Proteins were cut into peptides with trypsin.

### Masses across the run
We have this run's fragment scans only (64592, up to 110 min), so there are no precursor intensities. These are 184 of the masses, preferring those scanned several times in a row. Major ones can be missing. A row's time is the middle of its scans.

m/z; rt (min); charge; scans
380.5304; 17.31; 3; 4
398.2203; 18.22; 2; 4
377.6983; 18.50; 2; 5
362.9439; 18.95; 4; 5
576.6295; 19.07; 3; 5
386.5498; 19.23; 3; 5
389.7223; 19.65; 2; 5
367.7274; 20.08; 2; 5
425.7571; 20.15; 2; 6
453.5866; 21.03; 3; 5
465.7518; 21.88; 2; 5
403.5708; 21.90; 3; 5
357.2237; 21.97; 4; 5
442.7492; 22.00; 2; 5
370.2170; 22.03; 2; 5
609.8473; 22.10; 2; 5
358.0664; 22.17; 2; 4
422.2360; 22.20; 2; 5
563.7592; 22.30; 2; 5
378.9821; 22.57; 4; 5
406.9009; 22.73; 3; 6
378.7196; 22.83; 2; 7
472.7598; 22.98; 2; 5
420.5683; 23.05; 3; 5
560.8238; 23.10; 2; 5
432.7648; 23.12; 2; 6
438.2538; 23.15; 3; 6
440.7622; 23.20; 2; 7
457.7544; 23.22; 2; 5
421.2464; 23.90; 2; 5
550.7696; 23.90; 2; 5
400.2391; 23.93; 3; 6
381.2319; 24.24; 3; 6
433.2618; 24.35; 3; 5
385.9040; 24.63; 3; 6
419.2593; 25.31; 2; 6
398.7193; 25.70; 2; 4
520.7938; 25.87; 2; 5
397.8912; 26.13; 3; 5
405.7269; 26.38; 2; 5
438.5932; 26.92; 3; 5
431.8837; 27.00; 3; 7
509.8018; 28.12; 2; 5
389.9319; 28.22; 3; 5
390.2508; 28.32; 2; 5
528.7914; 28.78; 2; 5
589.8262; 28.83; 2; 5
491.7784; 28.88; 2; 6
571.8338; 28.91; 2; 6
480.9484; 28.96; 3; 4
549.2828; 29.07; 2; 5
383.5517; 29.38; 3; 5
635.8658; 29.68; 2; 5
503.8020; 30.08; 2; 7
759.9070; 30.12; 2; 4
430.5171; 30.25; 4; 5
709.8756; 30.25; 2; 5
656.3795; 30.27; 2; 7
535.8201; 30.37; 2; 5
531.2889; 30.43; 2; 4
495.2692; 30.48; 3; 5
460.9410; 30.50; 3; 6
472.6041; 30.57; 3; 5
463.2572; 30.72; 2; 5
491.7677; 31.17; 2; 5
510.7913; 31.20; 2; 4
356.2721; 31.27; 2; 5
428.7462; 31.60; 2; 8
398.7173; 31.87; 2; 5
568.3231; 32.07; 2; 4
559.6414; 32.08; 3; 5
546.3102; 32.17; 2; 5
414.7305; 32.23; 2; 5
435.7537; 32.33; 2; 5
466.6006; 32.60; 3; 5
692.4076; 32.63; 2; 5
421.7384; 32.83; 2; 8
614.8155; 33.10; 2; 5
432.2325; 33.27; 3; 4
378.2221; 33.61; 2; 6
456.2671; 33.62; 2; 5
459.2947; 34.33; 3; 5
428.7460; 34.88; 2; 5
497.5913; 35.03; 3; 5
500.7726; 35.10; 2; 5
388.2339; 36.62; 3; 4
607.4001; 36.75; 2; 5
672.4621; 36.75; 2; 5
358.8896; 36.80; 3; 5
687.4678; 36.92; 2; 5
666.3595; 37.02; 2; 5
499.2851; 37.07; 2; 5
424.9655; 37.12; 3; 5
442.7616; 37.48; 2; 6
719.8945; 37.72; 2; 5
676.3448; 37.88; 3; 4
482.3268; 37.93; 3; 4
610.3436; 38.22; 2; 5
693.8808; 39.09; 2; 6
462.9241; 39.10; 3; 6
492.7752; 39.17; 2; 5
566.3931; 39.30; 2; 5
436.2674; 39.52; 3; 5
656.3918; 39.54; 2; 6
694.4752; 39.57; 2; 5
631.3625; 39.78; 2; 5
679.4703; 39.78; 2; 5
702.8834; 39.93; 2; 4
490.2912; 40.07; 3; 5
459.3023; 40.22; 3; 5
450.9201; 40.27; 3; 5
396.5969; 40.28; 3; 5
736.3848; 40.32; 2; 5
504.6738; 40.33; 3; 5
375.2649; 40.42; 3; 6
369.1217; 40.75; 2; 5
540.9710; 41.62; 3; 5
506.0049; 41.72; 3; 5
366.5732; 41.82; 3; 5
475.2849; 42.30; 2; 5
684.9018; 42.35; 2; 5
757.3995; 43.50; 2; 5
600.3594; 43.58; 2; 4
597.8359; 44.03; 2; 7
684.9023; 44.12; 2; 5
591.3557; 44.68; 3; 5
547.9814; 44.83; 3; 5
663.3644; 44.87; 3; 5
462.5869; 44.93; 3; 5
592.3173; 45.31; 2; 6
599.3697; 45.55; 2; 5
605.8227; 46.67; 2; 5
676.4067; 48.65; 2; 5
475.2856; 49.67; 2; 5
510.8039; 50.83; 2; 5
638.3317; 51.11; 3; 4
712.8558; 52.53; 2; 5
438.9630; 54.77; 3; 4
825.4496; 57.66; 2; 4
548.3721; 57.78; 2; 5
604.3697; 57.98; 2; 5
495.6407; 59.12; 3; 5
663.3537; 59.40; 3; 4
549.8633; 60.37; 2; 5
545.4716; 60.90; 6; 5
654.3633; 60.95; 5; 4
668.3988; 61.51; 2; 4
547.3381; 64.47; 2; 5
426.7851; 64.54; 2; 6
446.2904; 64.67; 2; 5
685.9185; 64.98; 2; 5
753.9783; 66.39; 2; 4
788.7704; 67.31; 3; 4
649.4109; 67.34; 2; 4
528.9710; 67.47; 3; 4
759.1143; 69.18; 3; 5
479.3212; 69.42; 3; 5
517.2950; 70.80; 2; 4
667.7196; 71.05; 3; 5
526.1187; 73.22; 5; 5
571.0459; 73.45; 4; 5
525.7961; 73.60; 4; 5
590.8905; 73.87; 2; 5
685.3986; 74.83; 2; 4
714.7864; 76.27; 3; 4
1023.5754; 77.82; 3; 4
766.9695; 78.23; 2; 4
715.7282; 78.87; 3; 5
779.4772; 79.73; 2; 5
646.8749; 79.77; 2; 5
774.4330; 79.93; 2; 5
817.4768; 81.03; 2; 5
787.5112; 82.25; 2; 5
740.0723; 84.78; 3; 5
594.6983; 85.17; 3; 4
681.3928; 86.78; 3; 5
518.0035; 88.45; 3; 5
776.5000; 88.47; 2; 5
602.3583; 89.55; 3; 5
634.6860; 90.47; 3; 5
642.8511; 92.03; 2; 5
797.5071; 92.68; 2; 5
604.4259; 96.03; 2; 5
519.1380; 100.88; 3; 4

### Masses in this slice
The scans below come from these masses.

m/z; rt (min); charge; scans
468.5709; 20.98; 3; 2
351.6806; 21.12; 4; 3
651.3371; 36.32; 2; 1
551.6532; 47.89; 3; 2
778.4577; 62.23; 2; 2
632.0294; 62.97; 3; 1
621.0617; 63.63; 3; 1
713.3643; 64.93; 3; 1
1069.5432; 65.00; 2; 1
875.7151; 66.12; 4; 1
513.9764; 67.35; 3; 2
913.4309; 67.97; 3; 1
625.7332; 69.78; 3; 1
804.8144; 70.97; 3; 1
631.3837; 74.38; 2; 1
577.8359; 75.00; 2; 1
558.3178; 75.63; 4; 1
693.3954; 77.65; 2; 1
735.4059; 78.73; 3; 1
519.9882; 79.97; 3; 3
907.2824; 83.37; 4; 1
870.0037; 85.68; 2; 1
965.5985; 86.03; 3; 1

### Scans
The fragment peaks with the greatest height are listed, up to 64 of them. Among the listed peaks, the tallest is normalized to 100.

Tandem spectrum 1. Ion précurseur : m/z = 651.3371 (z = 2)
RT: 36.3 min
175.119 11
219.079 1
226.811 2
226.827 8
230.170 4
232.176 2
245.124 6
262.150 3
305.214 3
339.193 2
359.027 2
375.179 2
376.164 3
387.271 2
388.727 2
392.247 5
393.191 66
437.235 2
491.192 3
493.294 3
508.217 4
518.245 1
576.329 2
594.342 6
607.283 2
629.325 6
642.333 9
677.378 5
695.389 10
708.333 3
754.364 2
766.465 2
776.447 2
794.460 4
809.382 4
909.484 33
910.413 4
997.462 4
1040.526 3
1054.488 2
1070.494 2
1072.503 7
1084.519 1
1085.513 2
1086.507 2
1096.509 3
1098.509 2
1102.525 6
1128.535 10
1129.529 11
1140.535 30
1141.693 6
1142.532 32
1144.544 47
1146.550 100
Identified fragments: 175.119 (y1); 262.150 (y2); 393.191 (y3); 508.217 (y4); 607.283 (y5); 708.333 (y6); 809.382 (y7); 392.247 (b1); 493.294 (b2); 594.342 (b3); 695.389 (b4); 794.460 (b5); 909.484 (b6); 1040.526 (b7); 245.124 (y2-NH3); 375.179 (y3-H2O); 376.164 (y3-NH3); 491.192 (y4-NH3); 576.329 (b3-H2O); 677.378 (b4-H2O); 776.447 (b5-H2O); 766.465 (a5); 642.333 (prec-H2O++); 305.214 (cleaved tag)
Peptide: (tmtpro)-STTTVDMSR
How sure: 0.99

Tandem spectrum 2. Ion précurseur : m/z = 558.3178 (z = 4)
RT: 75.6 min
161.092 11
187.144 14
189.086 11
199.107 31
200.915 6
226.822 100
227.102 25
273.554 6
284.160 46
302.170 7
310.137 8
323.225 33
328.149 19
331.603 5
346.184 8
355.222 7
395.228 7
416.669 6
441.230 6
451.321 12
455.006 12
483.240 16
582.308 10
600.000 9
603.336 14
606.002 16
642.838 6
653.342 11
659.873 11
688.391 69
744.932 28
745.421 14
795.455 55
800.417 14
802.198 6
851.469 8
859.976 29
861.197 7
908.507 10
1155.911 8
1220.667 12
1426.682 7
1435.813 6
Identified fragments: no assignments
Peptide: no peptide assigned

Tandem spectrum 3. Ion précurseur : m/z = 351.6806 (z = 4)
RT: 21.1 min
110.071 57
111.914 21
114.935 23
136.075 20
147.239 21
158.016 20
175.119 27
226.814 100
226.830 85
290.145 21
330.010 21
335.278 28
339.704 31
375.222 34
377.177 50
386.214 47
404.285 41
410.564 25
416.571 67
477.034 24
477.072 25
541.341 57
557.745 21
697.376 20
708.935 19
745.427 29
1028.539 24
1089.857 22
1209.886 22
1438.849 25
Identified fragments: 175.119 (y1); 290.145 (y2); 377.177 (y3); 404.285 (b1); 541.341 (b2); 339.704 (b3++); 375.222 (b4++); 110.071 (immonium H); 136.075 (immonium Y)
Peptide: (tmtpro)-VHHAYDSDR
How sure: 0.99

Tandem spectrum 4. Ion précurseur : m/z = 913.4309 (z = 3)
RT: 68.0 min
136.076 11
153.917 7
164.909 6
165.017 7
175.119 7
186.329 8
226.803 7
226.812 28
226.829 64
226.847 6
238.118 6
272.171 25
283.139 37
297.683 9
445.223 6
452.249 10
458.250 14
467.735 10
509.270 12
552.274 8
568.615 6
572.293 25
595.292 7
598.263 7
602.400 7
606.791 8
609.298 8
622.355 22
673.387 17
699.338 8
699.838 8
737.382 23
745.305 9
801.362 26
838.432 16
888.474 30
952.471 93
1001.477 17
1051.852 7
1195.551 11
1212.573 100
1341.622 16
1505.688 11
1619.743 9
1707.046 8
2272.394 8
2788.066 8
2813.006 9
Identified fragments: 175.119 (y1); 272.171 (y2); 458.250 (y3); 572.293 (y4); 801.362 (y6); 1001.477 (y8); 1212.573 (y10); 606.791 (y10++); 1341.622 (y11); 452.249 (b1); 509.270 (b2); 622.355 (b3); 737.382 (b4); 838.432 (b5); 952.471 (b6); 1195.551 (y10-NH3); 673.387 (b4-CH4SO); 888.474 (b6-CH4SO); 283.139 (internal NPA); 136.076 (immonium Y)
Peptide: (tmtpro)-M(ox)GIDTNPANYEPNSINDNWPR
How sure: 0.99

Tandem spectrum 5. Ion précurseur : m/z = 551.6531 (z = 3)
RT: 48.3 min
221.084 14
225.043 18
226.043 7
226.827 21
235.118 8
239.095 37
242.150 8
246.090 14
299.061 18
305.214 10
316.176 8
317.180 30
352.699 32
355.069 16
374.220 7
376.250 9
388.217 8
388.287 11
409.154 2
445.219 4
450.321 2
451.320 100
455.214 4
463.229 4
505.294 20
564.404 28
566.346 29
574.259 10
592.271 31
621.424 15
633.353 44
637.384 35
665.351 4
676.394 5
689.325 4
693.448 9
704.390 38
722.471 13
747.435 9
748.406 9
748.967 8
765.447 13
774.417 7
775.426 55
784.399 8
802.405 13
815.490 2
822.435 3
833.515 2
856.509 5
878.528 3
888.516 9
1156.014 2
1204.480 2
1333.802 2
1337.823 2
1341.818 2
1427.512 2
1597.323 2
Identified fragments: 451.320 (y1); 566.346 (y2); 637.384 (y3); 765.447 (y4); 878.528 (y5); 376.250 (b1); 505.294 (b2); 633.353 (b3); 704.390 (b4); 775.426 (b5); 888.516 (b6); 747.435 (y4-H2O); 374.220 (y4-H2O++); 676.394 (a4); 242.150 (internal LQ); 305.214 (cleaved tag)
Peptide: (tmtpro)-AEQAALQADK(tmtpro)
How sure: 0.99

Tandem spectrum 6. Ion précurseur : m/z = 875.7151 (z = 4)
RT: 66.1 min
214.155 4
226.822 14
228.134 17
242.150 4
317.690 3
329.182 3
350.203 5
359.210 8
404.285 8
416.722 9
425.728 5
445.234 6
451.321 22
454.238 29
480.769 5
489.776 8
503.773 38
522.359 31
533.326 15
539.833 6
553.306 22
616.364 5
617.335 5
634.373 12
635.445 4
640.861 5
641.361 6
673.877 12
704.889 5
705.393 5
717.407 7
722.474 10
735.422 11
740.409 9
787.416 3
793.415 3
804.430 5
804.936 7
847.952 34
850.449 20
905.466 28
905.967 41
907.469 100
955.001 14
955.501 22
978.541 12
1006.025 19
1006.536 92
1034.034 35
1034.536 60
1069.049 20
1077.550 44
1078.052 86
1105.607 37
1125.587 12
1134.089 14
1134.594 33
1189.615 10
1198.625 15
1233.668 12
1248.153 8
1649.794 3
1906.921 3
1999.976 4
Identified fragments: 451.321 (y1); 522.359 (y2); 635.445 (y3); 722.474 (y4); 539.833 (y7++); 640.861 (y9++); 704.889 (y10++); 740.409 (y11++); 804.430 (y12++); 847.952 (y13++); 905.466 (y14++); 955.001 (y15++); 1034.034 (y17++); 1077.550 (y18++); 1134.089 (y19++); 404.285 (b1); 533.326 (b2); 634.373 (b3); 735.422 (b4); 850.449 (b5); 907.469 (b6); 1006.536 (b7); 1105.607 (b8); 1233.668 (b9); 1069.049 (y18-NH3++); 1125.587 (y19-NH3++); 1189.615 (y20-NH3++); 616.364 (b3-H2O); 717.407 (b4-H2O); 978.541 (a7); 214.155 (internal QL-CO); 228.134 (internal VQ); 242.150 (internal QL); 329.182 (internal QLS); 641.361 (y9++ iso1); 705.393 (y10++ iso1); 804.936 (y12++ iso1); 905.967 (y14++ iso1); 955.501 (y15++ iso1); 1034.536 (y17++ iso1); 1078.052 (y18++ iso1); 1134.594 (y19++ iso1)
Peptide: (tmtpro)-VETTDGVVQLSGTVDSQAQSDRAESIAK(tmtpro)
How sure: 0.99

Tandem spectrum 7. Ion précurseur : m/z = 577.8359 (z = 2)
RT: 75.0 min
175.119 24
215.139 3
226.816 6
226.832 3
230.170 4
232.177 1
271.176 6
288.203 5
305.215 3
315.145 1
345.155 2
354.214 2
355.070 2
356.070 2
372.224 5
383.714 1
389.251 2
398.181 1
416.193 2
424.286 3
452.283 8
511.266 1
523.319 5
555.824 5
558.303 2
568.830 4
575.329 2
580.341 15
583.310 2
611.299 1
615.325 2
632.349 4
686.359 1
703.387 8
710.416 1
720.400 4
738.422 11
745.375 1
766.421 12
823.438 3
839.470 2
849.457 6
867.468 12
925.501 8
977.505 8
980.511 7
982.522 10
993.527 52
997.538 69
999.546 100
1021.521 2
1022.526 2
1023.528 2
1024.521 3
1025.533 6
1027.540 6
Identified fragments: 175.119 (y1); 288.203 (y2); 389.251 (y3); 575.329 (y4); 632.349 (y5); 703.387 (y6); 452.283 (b1); 523.319 (b2); 580.341 (b3); 766.421 (b4); 867.468 (b5); 271.176 (y2-NH3); 372.224 (y3-NH3); 558.303 (y4-NH3); 615.325 (y5-NH3); 686.359 (y6-NH3); 849.457 (b5-H2O); 424.286 (a1); 738.422 (a4); 839.470 (a5); 568.830 (prec-H2O++); 315.145 (internal AGW); 345.155 (internal GWT); 416.193 (internal AGWT); 305.215 (cleaved tag)
Peptide: (tmtpro)-FAGWTLR
How sure: 0.99

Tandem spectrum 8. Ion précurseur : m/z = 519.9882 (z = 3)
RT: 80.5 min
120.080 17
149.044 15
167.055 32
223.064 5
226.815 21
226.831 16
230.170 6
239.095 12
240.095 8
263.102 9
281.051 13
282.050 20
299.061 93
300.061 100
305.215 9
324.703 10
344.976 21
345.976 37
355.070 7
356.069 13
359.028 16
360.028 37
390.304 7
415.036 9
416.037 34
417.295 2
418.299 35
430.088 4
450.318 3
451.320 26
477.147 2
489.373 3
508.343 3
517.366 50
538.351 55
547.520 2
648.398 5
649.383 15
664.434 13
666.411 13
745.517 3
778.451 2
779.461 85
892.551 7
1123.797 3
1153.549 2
Identified fragments: 451.320 (y1); 538.351 (y2); 666.411 (y3); 418.299 (b1); 517.366 (b2); 664.434 (b3); 779.461 (b4); 892.551 (b5); 648.398 (y3-H2O); 649.383 (y3-NH3); 324.703 (y3-H2O++); 390.304 (a1); 489.373 (a2); 120.080 (immonium F); 305.215 (cleaved tag)
Peptide: (tmtpro)-LVFDLQSK(tmtpro)
How sure: 0.99

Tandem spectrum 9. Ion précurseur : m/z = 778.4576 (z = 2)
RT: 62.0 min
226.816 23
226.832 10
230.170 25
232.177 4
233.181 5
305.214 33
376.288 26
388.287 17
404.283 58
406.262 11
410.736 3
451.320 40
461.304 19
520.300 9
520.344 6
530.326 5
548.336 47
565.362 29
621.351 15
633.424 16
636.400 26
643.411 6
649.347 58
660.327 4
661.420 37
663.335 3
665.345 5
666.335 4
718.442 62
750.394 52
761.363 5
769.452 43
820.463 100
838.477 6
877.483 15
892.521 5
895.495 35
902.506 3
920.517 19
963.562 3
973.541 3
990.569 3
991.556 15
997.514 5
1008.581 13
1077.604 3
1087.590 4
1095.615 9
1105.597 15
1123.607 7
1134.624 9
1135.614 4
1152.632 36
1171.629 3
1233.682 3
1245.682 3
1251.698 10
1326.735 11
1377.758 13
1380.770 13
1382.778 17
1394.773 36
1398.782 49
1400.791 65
Identified fragments: 451.320 (y1); 565.362 (y2); 636.400 (y3); 838.477 (y4); 895.495 (y5); 1008.581 (y6); 1095.615 (y7); 1152.632 (y8); 404.283 (b1); 461.304 (b2); 548.336 (b3); 661.420 (b4); 718.442 (b5); 920.517 (b6); 991.556 (b7); 1105.597 (b8); 820.463 (y4-H2O); 1077.604 (y7-H2O); 1134.624 (y8-H2O); 1135.614 (y8-NH3); 530.326 (b3-H2O); 643.411 (b4-H2O); 902.506 (b6-H2O); 973.541 (b7-H2O); 1087.590 (b8-H2O); 376.288 (a1); 520.344 (a3); 633.424 (a4); 892.521 (a6); 963.562 (a7); 769.452 (prec-H2O++); 305.214 (cleaved tag)
Peptide: (tmtpro)-VGSLGW(ox)ANK(tmtpro)
How sure: 0.90

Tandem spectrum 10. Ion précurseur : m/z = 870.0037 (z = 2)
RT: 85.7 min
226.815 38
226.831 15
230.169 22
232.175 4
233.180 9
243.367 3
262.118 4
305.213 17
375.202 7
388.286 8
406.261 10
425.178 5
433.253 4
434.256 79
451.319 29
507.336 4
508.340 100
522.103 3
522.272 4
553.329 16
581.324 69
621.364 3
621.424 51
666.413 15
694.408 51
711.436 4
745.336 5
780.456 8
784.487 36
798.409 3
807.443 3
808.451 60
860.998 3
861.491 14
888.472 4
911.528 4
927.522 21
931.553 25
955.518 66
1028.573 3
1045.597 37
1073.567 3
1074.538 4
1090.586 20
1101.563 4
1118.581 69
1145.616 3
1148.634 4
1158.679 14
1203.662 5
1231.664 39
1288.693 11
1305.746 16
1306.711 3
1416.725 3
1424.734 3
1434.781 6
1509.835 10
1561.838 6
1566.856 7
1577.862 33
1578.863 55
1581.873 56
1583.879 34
Identified fragments: 451.319 (y1); 508.340 (y2); 621.424 (y3); 784.487 (y4); 931.553 (y5); 1045.597 (y6); 1158.679 (y7); 1305.746 (y8); 434.256 (b1); 581.324 (b2); 694.408 (b3); 808.451 (b4); 955.518 (b5); 1118.581 (b6); 1231.664 (b7); 1288.693 (b8); 1028.573 (y6-NH3); 1101.563 (b6-NH3); 406.261 (a1); 553.329 (a2); 666.413 (a3); 780.456 (a4); 927.522 (a5); 1090.586 (a6); 860.998 (prec-H2O++); 861.491 (prec-NH3++); 262.118 (internal NF); 375.202 (internal FIN); 425.178 (internal NFY); 522.272 (internal FINF); 305.213 (cleaved tag)
Peptide: (tmtpro)-EFINFYIGK(tmtpro)
How sure: 0.99

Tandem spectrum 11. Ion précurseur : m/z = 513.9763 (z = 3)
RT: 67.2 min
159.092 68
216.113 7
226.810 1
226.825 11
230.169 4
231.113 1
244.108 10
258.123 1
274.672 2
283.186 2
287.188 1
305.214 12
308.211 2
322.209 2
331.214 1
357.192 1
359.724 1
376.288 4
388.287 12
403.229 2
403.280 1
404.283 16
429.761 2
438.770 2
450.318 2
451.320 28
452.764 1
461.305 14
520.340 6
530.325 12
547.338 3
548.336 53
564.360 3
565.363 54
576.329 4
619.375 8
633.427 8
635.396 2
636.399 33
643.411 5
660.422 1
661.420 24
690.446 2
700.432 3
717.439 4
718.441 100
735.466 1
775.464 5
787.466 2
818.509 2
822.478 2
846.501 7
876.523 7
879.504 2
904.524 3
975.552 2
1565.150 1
Relative to scan 9, the neutral mass is about 15.99 Da lighter. The peaks in common include scan 9's b1, b2, b3, b4, b5, y1, y2 and y3. Moved by the same mass: that scan's b6 to 904.524, b7 to 975.552, y4 to 822.478, y5 to 879.504.
Identified fragments: 451.320 (y1); 565.363 (y2); 283.186 (y2++); 636.399 (y3); 822.478 (y4); 879.504 (y5); 404.283 (b1); 461.305 (b2); 548.336 (b3); 661.420 (b4); 718.441 (b5); 904.524 (b6); 975.552 (b7); 274.672 (y2-NH3++); 619.375 (y3-NH3); 403.229 (y4-NH3++); 530.325 (b3-H2O); 643.411 (b4-H2O); 700.432 (b5-H2O); 376.288 (a1); 520.340 (a3); 633.427 (a4); 690.446 (a5); 876.523 (a6); 216.113 (internal GW-CO); 244.108 (internal GW); 258.123 (internal WA); 357.192 (internal LGW); 159.092 (immonium W); 305.214 (cleaved tag)
Peptide: (tmtpro)-VGSLGWANK(tmtpro)
How sure: 0.99

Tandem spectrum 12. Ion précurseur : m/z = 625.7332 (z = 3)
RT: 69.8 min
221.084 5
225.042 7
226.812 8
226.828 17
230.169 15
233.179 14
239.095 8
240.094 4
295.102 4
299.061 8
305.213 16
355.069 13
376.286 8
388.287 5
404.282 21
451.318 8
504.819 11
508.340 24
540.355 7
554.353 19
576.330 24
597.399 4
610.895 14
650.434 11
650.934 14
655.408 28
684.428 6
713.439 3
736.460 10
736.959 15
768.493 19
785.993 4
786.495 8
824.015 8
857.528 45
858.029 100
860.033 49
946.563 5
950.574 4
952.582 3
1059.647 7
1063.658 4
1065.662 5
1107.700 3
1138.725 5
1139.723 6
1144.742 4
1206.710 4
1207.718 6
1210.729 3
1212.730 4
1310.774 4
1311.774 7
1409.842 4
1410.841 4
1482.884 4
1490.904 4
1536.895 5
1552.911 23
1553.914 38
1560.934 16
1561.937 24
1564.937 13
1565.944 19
Identified fragments: 451.318 (y1); 508.340 (y2); 655.408 (y3); 768.493 (y4); 650.434 (y6++); 736.460 (y8++); 404.282 (b1); 576.330 (b3); 504.819 (b4++); 1107.700 (b5); 554.353 (b5++); 610.895 (b6++); 684.428 (b7++); 376.286 (a1); 305.213 (cleaved tag); 650.934 (y6++ iso1); 736.959 (y8++ iso1)
Peptide: (tmtpro)-VGDK(tmtpro)VLFGK(tmtpro)
How sure: 0.99

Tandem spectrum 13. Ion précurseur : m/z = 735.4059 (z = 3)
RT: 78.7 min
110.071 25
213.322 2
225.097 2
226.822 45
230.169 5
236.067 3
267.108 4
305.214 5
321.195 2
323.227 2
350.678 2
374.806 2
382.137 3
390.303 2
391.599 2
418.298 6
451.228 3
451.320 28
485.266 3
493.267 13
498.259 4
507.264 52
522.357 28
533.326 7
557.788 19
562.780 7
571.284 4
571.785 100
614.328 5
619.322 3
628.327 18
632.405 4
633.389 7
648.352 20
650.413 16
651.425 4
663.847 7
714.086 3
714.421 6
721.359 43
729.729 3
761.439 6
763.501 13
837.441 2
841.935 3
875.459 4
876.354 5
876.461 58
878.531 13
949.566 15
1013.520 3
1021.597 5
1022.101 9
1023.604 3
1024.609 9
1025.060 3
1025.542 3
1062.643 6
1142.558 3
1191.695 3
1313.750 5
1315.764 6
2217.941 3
Identified fragments: 451.320 (y1); 522.357 (y2); 650.413 (y3); 763.501 (y4); 878.531 (y5); 949.566 (y6); 1062.643 (y7); 1191.695 (y8); 418.298 (b1); 533.326 (b2); 648.352 (b3); 761.439 (b4); 876.461 (b5); 1013.520 (b6); 507.264 (b6++); 1142.558 (b7); 571.785 (b7++); 628.327 (b8++); 663.847 (b9++); 721.359 (b10++); 841.935 (b12++); 632.405 (y3-H2O); 633.389 (y3-NH3); 498.259 (b6-H2O++); 562.780 (b7-H2O++); 619.322 (b8-H2O++); 390.303 (a1); 729.729 (prec-NH3+++); 267.108 (internal HE); 382.137 (internal DHE); 451.228 (internal HEIA); 110.071 (immonium H); 305.214 (cleaved tag)
Peptide: (tmtpro)-IDDIDHEIADLQAK(tmtpro)
How sure: 0.99

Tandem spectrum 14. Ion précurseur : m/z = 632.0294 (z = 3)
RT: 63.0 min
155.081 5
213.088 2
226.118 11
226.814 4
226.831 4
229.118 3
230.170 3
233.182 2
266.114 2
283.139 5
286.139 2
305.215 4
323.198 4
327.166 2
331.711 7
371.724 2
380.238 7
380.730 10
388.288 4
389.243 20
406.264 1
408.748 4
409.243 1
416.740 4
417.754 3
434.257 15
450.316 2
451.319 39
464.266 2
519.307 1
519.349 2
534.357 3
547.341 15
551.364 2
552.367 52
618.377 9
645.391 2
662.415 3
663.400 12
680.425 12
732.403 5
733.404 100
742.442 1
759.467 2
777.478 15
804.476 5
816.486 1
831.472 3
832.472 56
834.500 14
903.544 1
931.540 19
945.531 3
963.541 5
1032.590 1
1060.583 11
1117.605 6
Identified fragments: 451.319 (y1); 552.367 (y2); 680.425 (y3); 777.478 (y4); 389.243 (y4++); 834.500 (y5); 417.754 (y5++); 963.541 (y6); 434.257 (b1); 547.341 (b2); 618.377 (b3); 733.404 (b4); 832.472 (b5); 931.540 (b6); 1060.583 (b7); 1117.605 (b8); 534.357 (y2-H2O); 662.415 (y3-H2O); 663.400 (y3-NH3); 331.711 (y3-H2O++); 759.467 (y4-H2O); 380.238 (y4-H2O++); 380.730 (y4-NH3++); 816.486 (y5-H2O); 408.748 (y5-H2O++); 409.243 (y5-NH3++); 945.531 (y6-H2O); 406.264 (a1); 519.349 (a2); 804.476 (a5); 903.544 (a6); 1032.590 (a7); 155.081 (internal GP); 226.118 (internal PQ); 229.118 (internal VE); 283.139 (internal GPQ); 286.139 (internal ADV); 327.166 (internal PQT); 305.215 (cleaved tag)
Peptide: (tmtpro)-EIADVVEGPQTK(tmtpro)
How sure: 0.99

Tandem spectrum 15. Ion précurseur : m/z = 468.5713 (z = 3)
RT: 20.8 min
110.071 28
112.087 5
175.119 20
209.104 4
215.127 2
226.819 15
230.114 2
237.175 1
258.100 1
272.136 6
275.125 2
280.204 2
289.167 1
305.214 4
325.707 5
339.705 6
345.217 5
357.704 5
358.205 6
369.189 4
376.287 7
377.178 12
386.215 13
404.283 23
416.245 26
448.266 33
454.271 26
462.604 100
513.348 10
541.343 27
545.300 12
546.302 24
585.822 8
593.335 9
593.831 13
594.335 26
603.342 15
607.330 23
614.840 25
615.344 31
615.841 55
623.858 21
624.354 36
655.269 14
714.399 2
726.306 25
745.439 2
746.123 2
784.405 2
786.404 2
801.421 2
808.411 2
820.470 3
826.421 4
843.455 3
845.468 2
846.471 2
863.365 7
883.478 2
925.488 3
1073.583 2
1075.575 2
Same neutral mass as scan 3, at another charge and at about the same time. The peaks in common include that scan's b1, b2, b3++, y1 and y3.
Identified fragments: 175.119 (y1); 377.178 (y3); 655.269 (y5); 726.306 (y6); 863.365 (y7); 404.283 (b1); 541.343 (b2); 339.705 (b3++); 272.136 (y2-H2O); 376.287 (a1); 513.348 (a2); 110.071 (immonium H); 112.087 (immonium R-NH3); 305.214 (cleaved tag)
Peptide: (tmtpro)-VHHAYDSDR
How sure: 0.99

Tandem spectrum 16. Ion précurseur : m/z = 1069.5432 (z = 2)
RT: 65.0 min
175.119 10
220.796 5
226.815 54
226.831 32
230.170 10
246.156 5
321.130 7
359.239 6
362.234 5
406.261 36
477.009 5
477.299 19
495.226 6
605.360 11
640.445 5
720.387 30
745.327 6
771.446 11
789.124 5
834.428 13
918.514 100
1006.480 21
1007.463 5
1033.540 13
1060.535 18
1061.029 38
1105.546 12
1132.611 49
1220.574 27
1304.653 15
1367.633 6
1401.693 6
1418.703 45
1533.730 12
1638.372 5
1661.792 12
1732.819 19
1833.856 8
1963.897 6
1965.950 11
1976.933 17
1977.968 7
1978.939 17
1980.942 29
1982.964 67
Identified fragments: 175.119 (y1); 246.156 (y2); 359.239 (y3); 771.446 (y7); 918.514 (y8); 1033.540 (y9); 1132.611 (y10); 1304.653 (y12); 1418.703 (y13); 1533.730 (y14); 1661.792 (y15); 1732.819 (y16); 406.261 (b1); 477.299 (b2); 605.360 (b3); 720.387 (b4); 834.428 (b5); 1006.480 (b7); 1105.546 (b8); 1220.574 (b9); 1367.633 (b10); 1401.693 (y13-NH3); 1060.535 (prec-H2O++); 1061.029 (prec-NH3++)
Peptide: (tmtpro)-TAQDNGDVDFGQNLIAR
How sure: 0.99

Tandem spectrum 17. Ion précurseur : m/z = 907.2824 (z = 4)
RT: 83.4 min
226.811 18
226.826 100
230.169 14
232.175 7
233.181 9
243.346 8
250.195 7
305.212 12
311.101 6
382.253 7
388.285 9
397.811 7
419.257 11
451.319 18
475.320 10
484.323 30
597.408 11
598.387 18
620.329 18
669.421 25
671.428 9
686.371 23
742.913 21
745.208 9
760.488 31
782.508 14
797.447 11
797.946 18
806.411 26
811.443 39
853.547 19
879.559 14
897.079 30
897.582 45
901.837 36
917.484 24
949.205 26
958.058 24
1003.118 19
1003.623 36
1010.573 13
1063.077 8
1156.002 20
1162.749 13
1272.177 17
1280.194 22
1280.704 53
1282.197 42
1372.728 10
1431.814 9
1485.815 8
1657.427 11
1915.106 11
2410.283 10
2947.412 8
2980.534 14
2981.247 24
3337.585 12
Identified fragments: 451.319 (y1); 598.387 (y2); 669.421 (y3); 782.508 (y4); 853.547 (y5); 1162.749 (y8); 897.079 (y11++); 1003.118 (y13++); 419.257 (b1); 686.371 (b6++); 742.913 (b7++); 811.443 (b8++); 917.484 (b10++); 305.212 (cleaved tag); 897.582 (y11++ iso1); 1003.623 (y13++ iso1)
Peptide: (tmtpro)-NEEK(tmtpro)FDLHPDPTK(tmtpro)PLVALAFK(tmtpro)
How sure: 0.99

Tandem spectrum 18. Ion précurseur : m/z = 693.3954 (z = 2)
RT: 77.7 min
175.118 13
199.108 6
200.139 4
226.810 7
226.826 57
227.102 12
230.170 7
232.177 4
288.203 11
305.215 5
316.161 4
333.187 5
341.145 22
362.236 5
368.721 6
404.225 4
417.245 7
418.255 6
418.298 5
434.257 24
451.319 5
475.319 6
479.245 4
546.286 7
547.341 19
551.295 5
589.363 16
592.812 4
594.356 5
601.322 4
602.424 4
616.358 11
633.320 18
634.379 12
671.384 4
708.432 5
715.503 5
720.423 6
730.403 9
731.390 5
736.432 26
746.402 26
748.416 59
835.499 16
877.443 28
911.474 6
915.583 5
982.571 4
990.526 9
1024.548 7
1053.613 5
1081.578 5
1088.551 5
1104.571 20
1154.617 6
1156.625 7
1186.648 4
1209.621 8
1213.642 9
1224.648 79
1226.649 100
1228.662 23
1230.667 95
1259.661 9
Identified fragments: 175.118 (y1); 333.187 (y3); 404.225 (y4); 551.295 (y5); 911.474 (y8); 1024.548 (y9); 362.236 (b1); 475.319 (b2); 589.363 (b3); 736.432 (b4); 835.499 (b5); 982.571 (b6); 1053.613 (b7); 316.161 (y3-NH3); 708.432 (a4); 305.215 (cleaved tag)
Peptide: (tmtpro)-GINFVFATGR
How sure: 0.90
Apparently also in the isolation window: (tmtpro)-EISNPENLMLSEELR/3 at m/z 693.36, with 288.203 (y2); 417.245 (y3); 546.286 (y4); 547.341 (b2); 633.320 (y5); 746.402 (y6); 748.416 (b4); 877.443 (y7); 990.526 (y8); 1088.551 (b7); 1104.571 (y9)

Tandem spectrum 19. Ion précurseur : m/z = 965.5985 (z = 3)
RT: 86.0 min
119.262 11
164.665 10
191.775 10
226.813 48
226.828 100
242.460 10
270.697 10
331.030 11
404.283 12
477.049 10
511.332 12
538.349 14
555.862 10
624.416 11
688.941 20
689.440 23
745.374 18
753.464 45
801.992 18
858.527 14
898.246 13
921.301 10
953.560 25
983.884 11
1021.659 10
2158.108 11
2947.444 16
Identified fragments: 538.349 (y2); 953.560 (y6); 1021.659 (b4); 511.332 (b4++); 624.416 (b6++); 688.941 (b7++); 753.464 (b8++); 801.992 (b9++); 858.527 (b10++); 689.440 (b7++ iso1)
Peptide: (tmtpro)-K(tmtpro)VGQILEEPLLINTSLSK(tmtpro)
How sure: 0.90

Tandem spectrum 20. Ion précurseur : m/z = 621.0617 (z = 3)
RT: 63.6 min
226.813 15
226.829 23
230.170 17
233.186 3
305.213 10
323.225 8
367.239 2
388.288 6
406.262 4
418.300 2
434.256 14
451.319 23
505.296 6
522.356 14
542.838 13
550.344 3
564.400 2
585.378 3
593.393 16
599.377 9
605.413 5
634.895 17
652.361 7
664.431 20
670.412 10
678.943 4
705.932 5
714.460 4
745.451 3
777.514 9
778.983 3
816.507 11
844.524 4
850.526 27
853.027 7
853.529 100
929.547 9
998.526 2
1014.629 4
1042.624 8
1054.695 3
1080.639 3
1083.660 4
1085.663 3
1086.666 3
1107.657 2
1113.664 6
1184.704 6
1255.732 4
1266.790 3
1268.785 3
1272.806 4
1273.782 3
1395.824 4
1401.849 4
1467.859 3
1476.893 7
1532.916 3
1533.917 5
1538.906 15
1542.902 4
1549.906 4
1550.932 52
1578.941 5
Identified fragments: 451.319 (y1); 522.356 (y2); 593.393 (y3); 664.431 (y4); 777.514 (y5); 605.413 (y6++); 678.943 (y7++); 714.460 (y8++); 434.256 (b1); 505.296 (b2); 652.361 (b3); 542.838 (b4++); 599.377 (b5++); 1268.785 (b6); 634.895 (b6++); 670.412 (b7++); 705.932 (b8++); 406.262 (a1); 305.213 (cleaved tag)
Peptide: (tmtpro)-EAFK(tmtpro)LAAAK(tmtpro)
How sure: 0.99

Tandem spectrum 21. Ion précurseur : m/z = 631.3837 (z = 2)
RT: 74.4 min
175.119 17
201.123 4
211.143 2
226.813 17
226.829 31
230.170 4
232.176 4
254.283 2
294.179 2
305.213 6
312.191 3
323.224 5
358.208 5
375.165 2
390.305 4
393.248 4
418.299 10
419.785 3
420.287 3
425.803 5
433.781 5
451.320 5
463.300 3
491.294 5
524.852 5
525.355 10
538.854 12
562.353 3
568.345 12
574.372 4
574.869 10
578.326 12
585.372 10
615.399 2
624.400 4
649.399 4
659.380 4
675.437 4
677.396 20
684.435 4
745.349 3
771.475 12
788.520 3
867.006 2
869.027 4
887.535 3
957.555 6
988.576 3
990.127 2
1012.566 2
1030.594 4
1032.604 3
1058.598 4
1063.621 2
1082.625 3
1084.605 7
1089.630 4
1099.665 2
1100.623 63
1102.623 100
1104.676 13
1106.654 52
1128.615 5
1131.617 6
Identified fragments: 175.119 (y1); 585.372 (y5); 684.435 (y6); 771.475 (y7); 491.294 (b1); 578.326 (b2); 677.396 (b3); 887.535 (b5); 988.576 (b6); 358.208 (y3-NH3); 568.345 (y5-NH3); 659.380 (b3-H2O); 463.300 (a1); 649.399 (a3); 305.213 (cleaved tag)
Peptide: (tmtpro)-WSVPLTVR
How sure: 0.99

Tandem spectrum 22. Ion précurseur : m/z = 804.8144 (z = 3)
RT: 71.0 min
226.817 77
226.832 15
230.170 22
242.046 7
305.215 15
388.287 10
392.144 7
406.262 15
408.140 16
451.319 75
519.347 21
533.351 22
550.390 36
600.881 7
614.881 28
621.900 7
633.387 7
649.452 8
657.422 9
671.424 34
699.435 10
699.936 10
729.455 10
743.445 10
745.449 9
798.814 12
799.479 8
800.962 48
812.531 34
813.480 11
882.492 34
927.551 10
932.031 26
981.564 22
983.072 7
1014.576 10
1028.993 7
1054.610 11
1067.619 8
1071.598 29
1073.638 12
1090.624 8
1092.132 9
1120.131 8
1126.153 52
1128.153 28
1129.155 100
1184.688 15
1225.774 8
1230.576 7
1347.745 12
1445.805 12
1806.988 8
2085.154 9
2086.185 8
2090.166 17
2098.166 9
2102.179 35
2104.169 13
Identified fragments: 451.319 (y1); 550.390 (y2); 649.452 (y3); 812.531 (y4); 927.551 (y5); 1014.576 (y6); 1071.598 (y7); 1184.688 (y8); 1347.745 (y9); 406.262 (b1); 519.347 (b2); 633.387 (b3); 533.351 (b4++); 614.881 (b5++); 671.424 (b6++); 699.936 (b7++); 743.445 (b8++); 800.962 (b9++); 882.492 (b10++); 932.031 (b11++); 981.564 (b12++); 798.814 (prec-H2O+++); 305.215 (cleaved tag)
Peptide: (tmtpro)-TINK(tmtpro)YLGSDYVVK(tmtpro)
How sure: 0.99

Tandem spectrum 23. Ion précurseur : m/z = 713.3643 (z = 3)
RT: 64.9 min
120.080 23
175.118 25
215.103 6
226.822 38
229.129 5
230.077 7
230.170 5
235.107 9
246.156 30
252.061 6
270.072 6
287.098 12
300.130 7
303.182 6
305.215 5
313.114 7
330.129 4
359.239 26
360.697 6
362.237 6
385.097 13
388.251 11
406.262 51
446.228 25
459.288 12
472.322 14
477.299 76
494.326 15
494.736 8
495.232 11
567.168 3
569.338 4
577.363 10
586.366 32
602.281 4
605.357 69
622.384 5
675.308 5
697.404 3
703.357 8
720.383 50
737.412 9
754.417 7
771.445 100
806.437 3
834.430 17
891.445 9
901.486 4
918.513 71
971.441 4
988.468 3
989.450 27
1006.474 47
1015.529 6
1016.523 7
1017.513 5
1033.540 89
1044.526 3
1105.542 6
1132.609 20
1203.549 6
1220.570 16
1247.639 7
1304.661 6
The same neutral mass as scan 16, in a different charge state and at about the same time. The peaks in common include that scan's y1, y2, y3, y7, y8, y9, y10 and y12.
Identified fragments: 175.118 (y1); 246.156 (y2); 359.239 (y3); 472.322 (y4); 586.366 (y5); 771.445 (y7); 918.513 (y8); 1033.540 (y9); 1132.609 (y10); 1247.639 (y11); 1304.661 (y12); 406.262 (b1); 477.299 (b2); 605.357 (b3); 720.383 (b4); 834.430 (b5); 891.445 (b6); 1006.474 (b7); 1105.542 (b8); 1220.570 (b9); 229.129 (y2-NH3); 569.338 (y5-NH3); 697.404 (y6-NH3); 754.417 (y7-NH3); 901.486 (y8-NH3); 1015.529 (y9-H2O); 1016.523 (y9-NH3); 459.288 (b2-H2O); 703.357 (b4-NH3); 988.468 (b7-H2O); 989.450 (b7-NH3); 1203.549 (b9-NH3); 577.363 (a3); 215.103 (internal DV); 230.077 (internal DN); 287.098 (internal DNG); 300.130 (internal GQN); 330.129 (internal DVD); 120.080 (immonium F); 305.215 (cleaved tag)
Peptide: (tmtpro)-TAQDNGDVDFGQNLIAR
How sure: 0.99

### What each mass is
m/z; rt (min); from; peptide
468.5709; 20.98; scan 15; (tmtpro)-VHHAYDSDR
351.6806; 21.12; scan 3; (tmtpro)-VHHAYDSDR
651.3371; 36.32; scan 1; (tmtpro)-STTTVDMSR
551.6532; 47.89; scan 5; (tmtpro)-AEQAALQADK(tmtpro)
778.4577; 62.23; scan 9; (tmtpro)-VGSLGW(ox)ANK(tmtpro)
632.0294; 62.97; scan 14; (tmtpro)-EIADVVEGPQTK(tmtpro)
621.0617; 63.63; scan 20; (tmtpro)-EAFK(tmtpro)LAAAK(tmtpro)
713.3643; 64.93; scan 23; (tmtpro)-TAQDNGDVDFGQNLIAR
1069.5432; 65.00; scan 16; (tmtpro)-TAQDNGDVDFGQNLIAR
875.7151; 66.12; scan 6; (tmtpro)-VETTDGVVQLSGTVDSQAQSDRAESIAK(tmtpro)
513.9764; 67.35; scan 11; (tmtpro)-VGSLGWANK(tmtpro)
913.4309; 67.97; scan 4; (tmtpro)-M(ox)GIDTNPANYEPNSINDNWPR
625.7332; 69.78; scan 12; (tmtpro)-VGDK(tmtpro)VLFGK(tmtpro)
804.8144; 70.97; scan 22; (tmtpro)-TINK(tmtpro)YLGSDYVVK(tmtpro)
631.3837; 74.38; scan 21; (tmtpro)-WSVPLTVR
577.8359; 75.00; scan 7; (tmtpro)-FAGWTLR
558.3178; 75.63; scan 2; unassigned
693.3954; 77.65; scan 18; (tmtpro)-GINFVFATGR
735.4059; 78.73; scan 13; (tmtpro)-IDDIDHEIADLQAK(tmtpro)
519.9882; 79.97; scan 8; (tmtpro)-LVFDLQSK(tmtpro)
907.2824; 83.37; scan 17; (tmtpro)-NEEK(tmtpro)FDLHPDPTK(tmtpro)PLVALAFK(tmtpro)
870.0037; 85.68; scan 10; (tmtpro)-EFINFYIGK(tmtpro)
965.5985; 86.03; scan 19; (tmtpro)-K(tmtpro)VGQILEEPLLINTSLSK(tmtpro)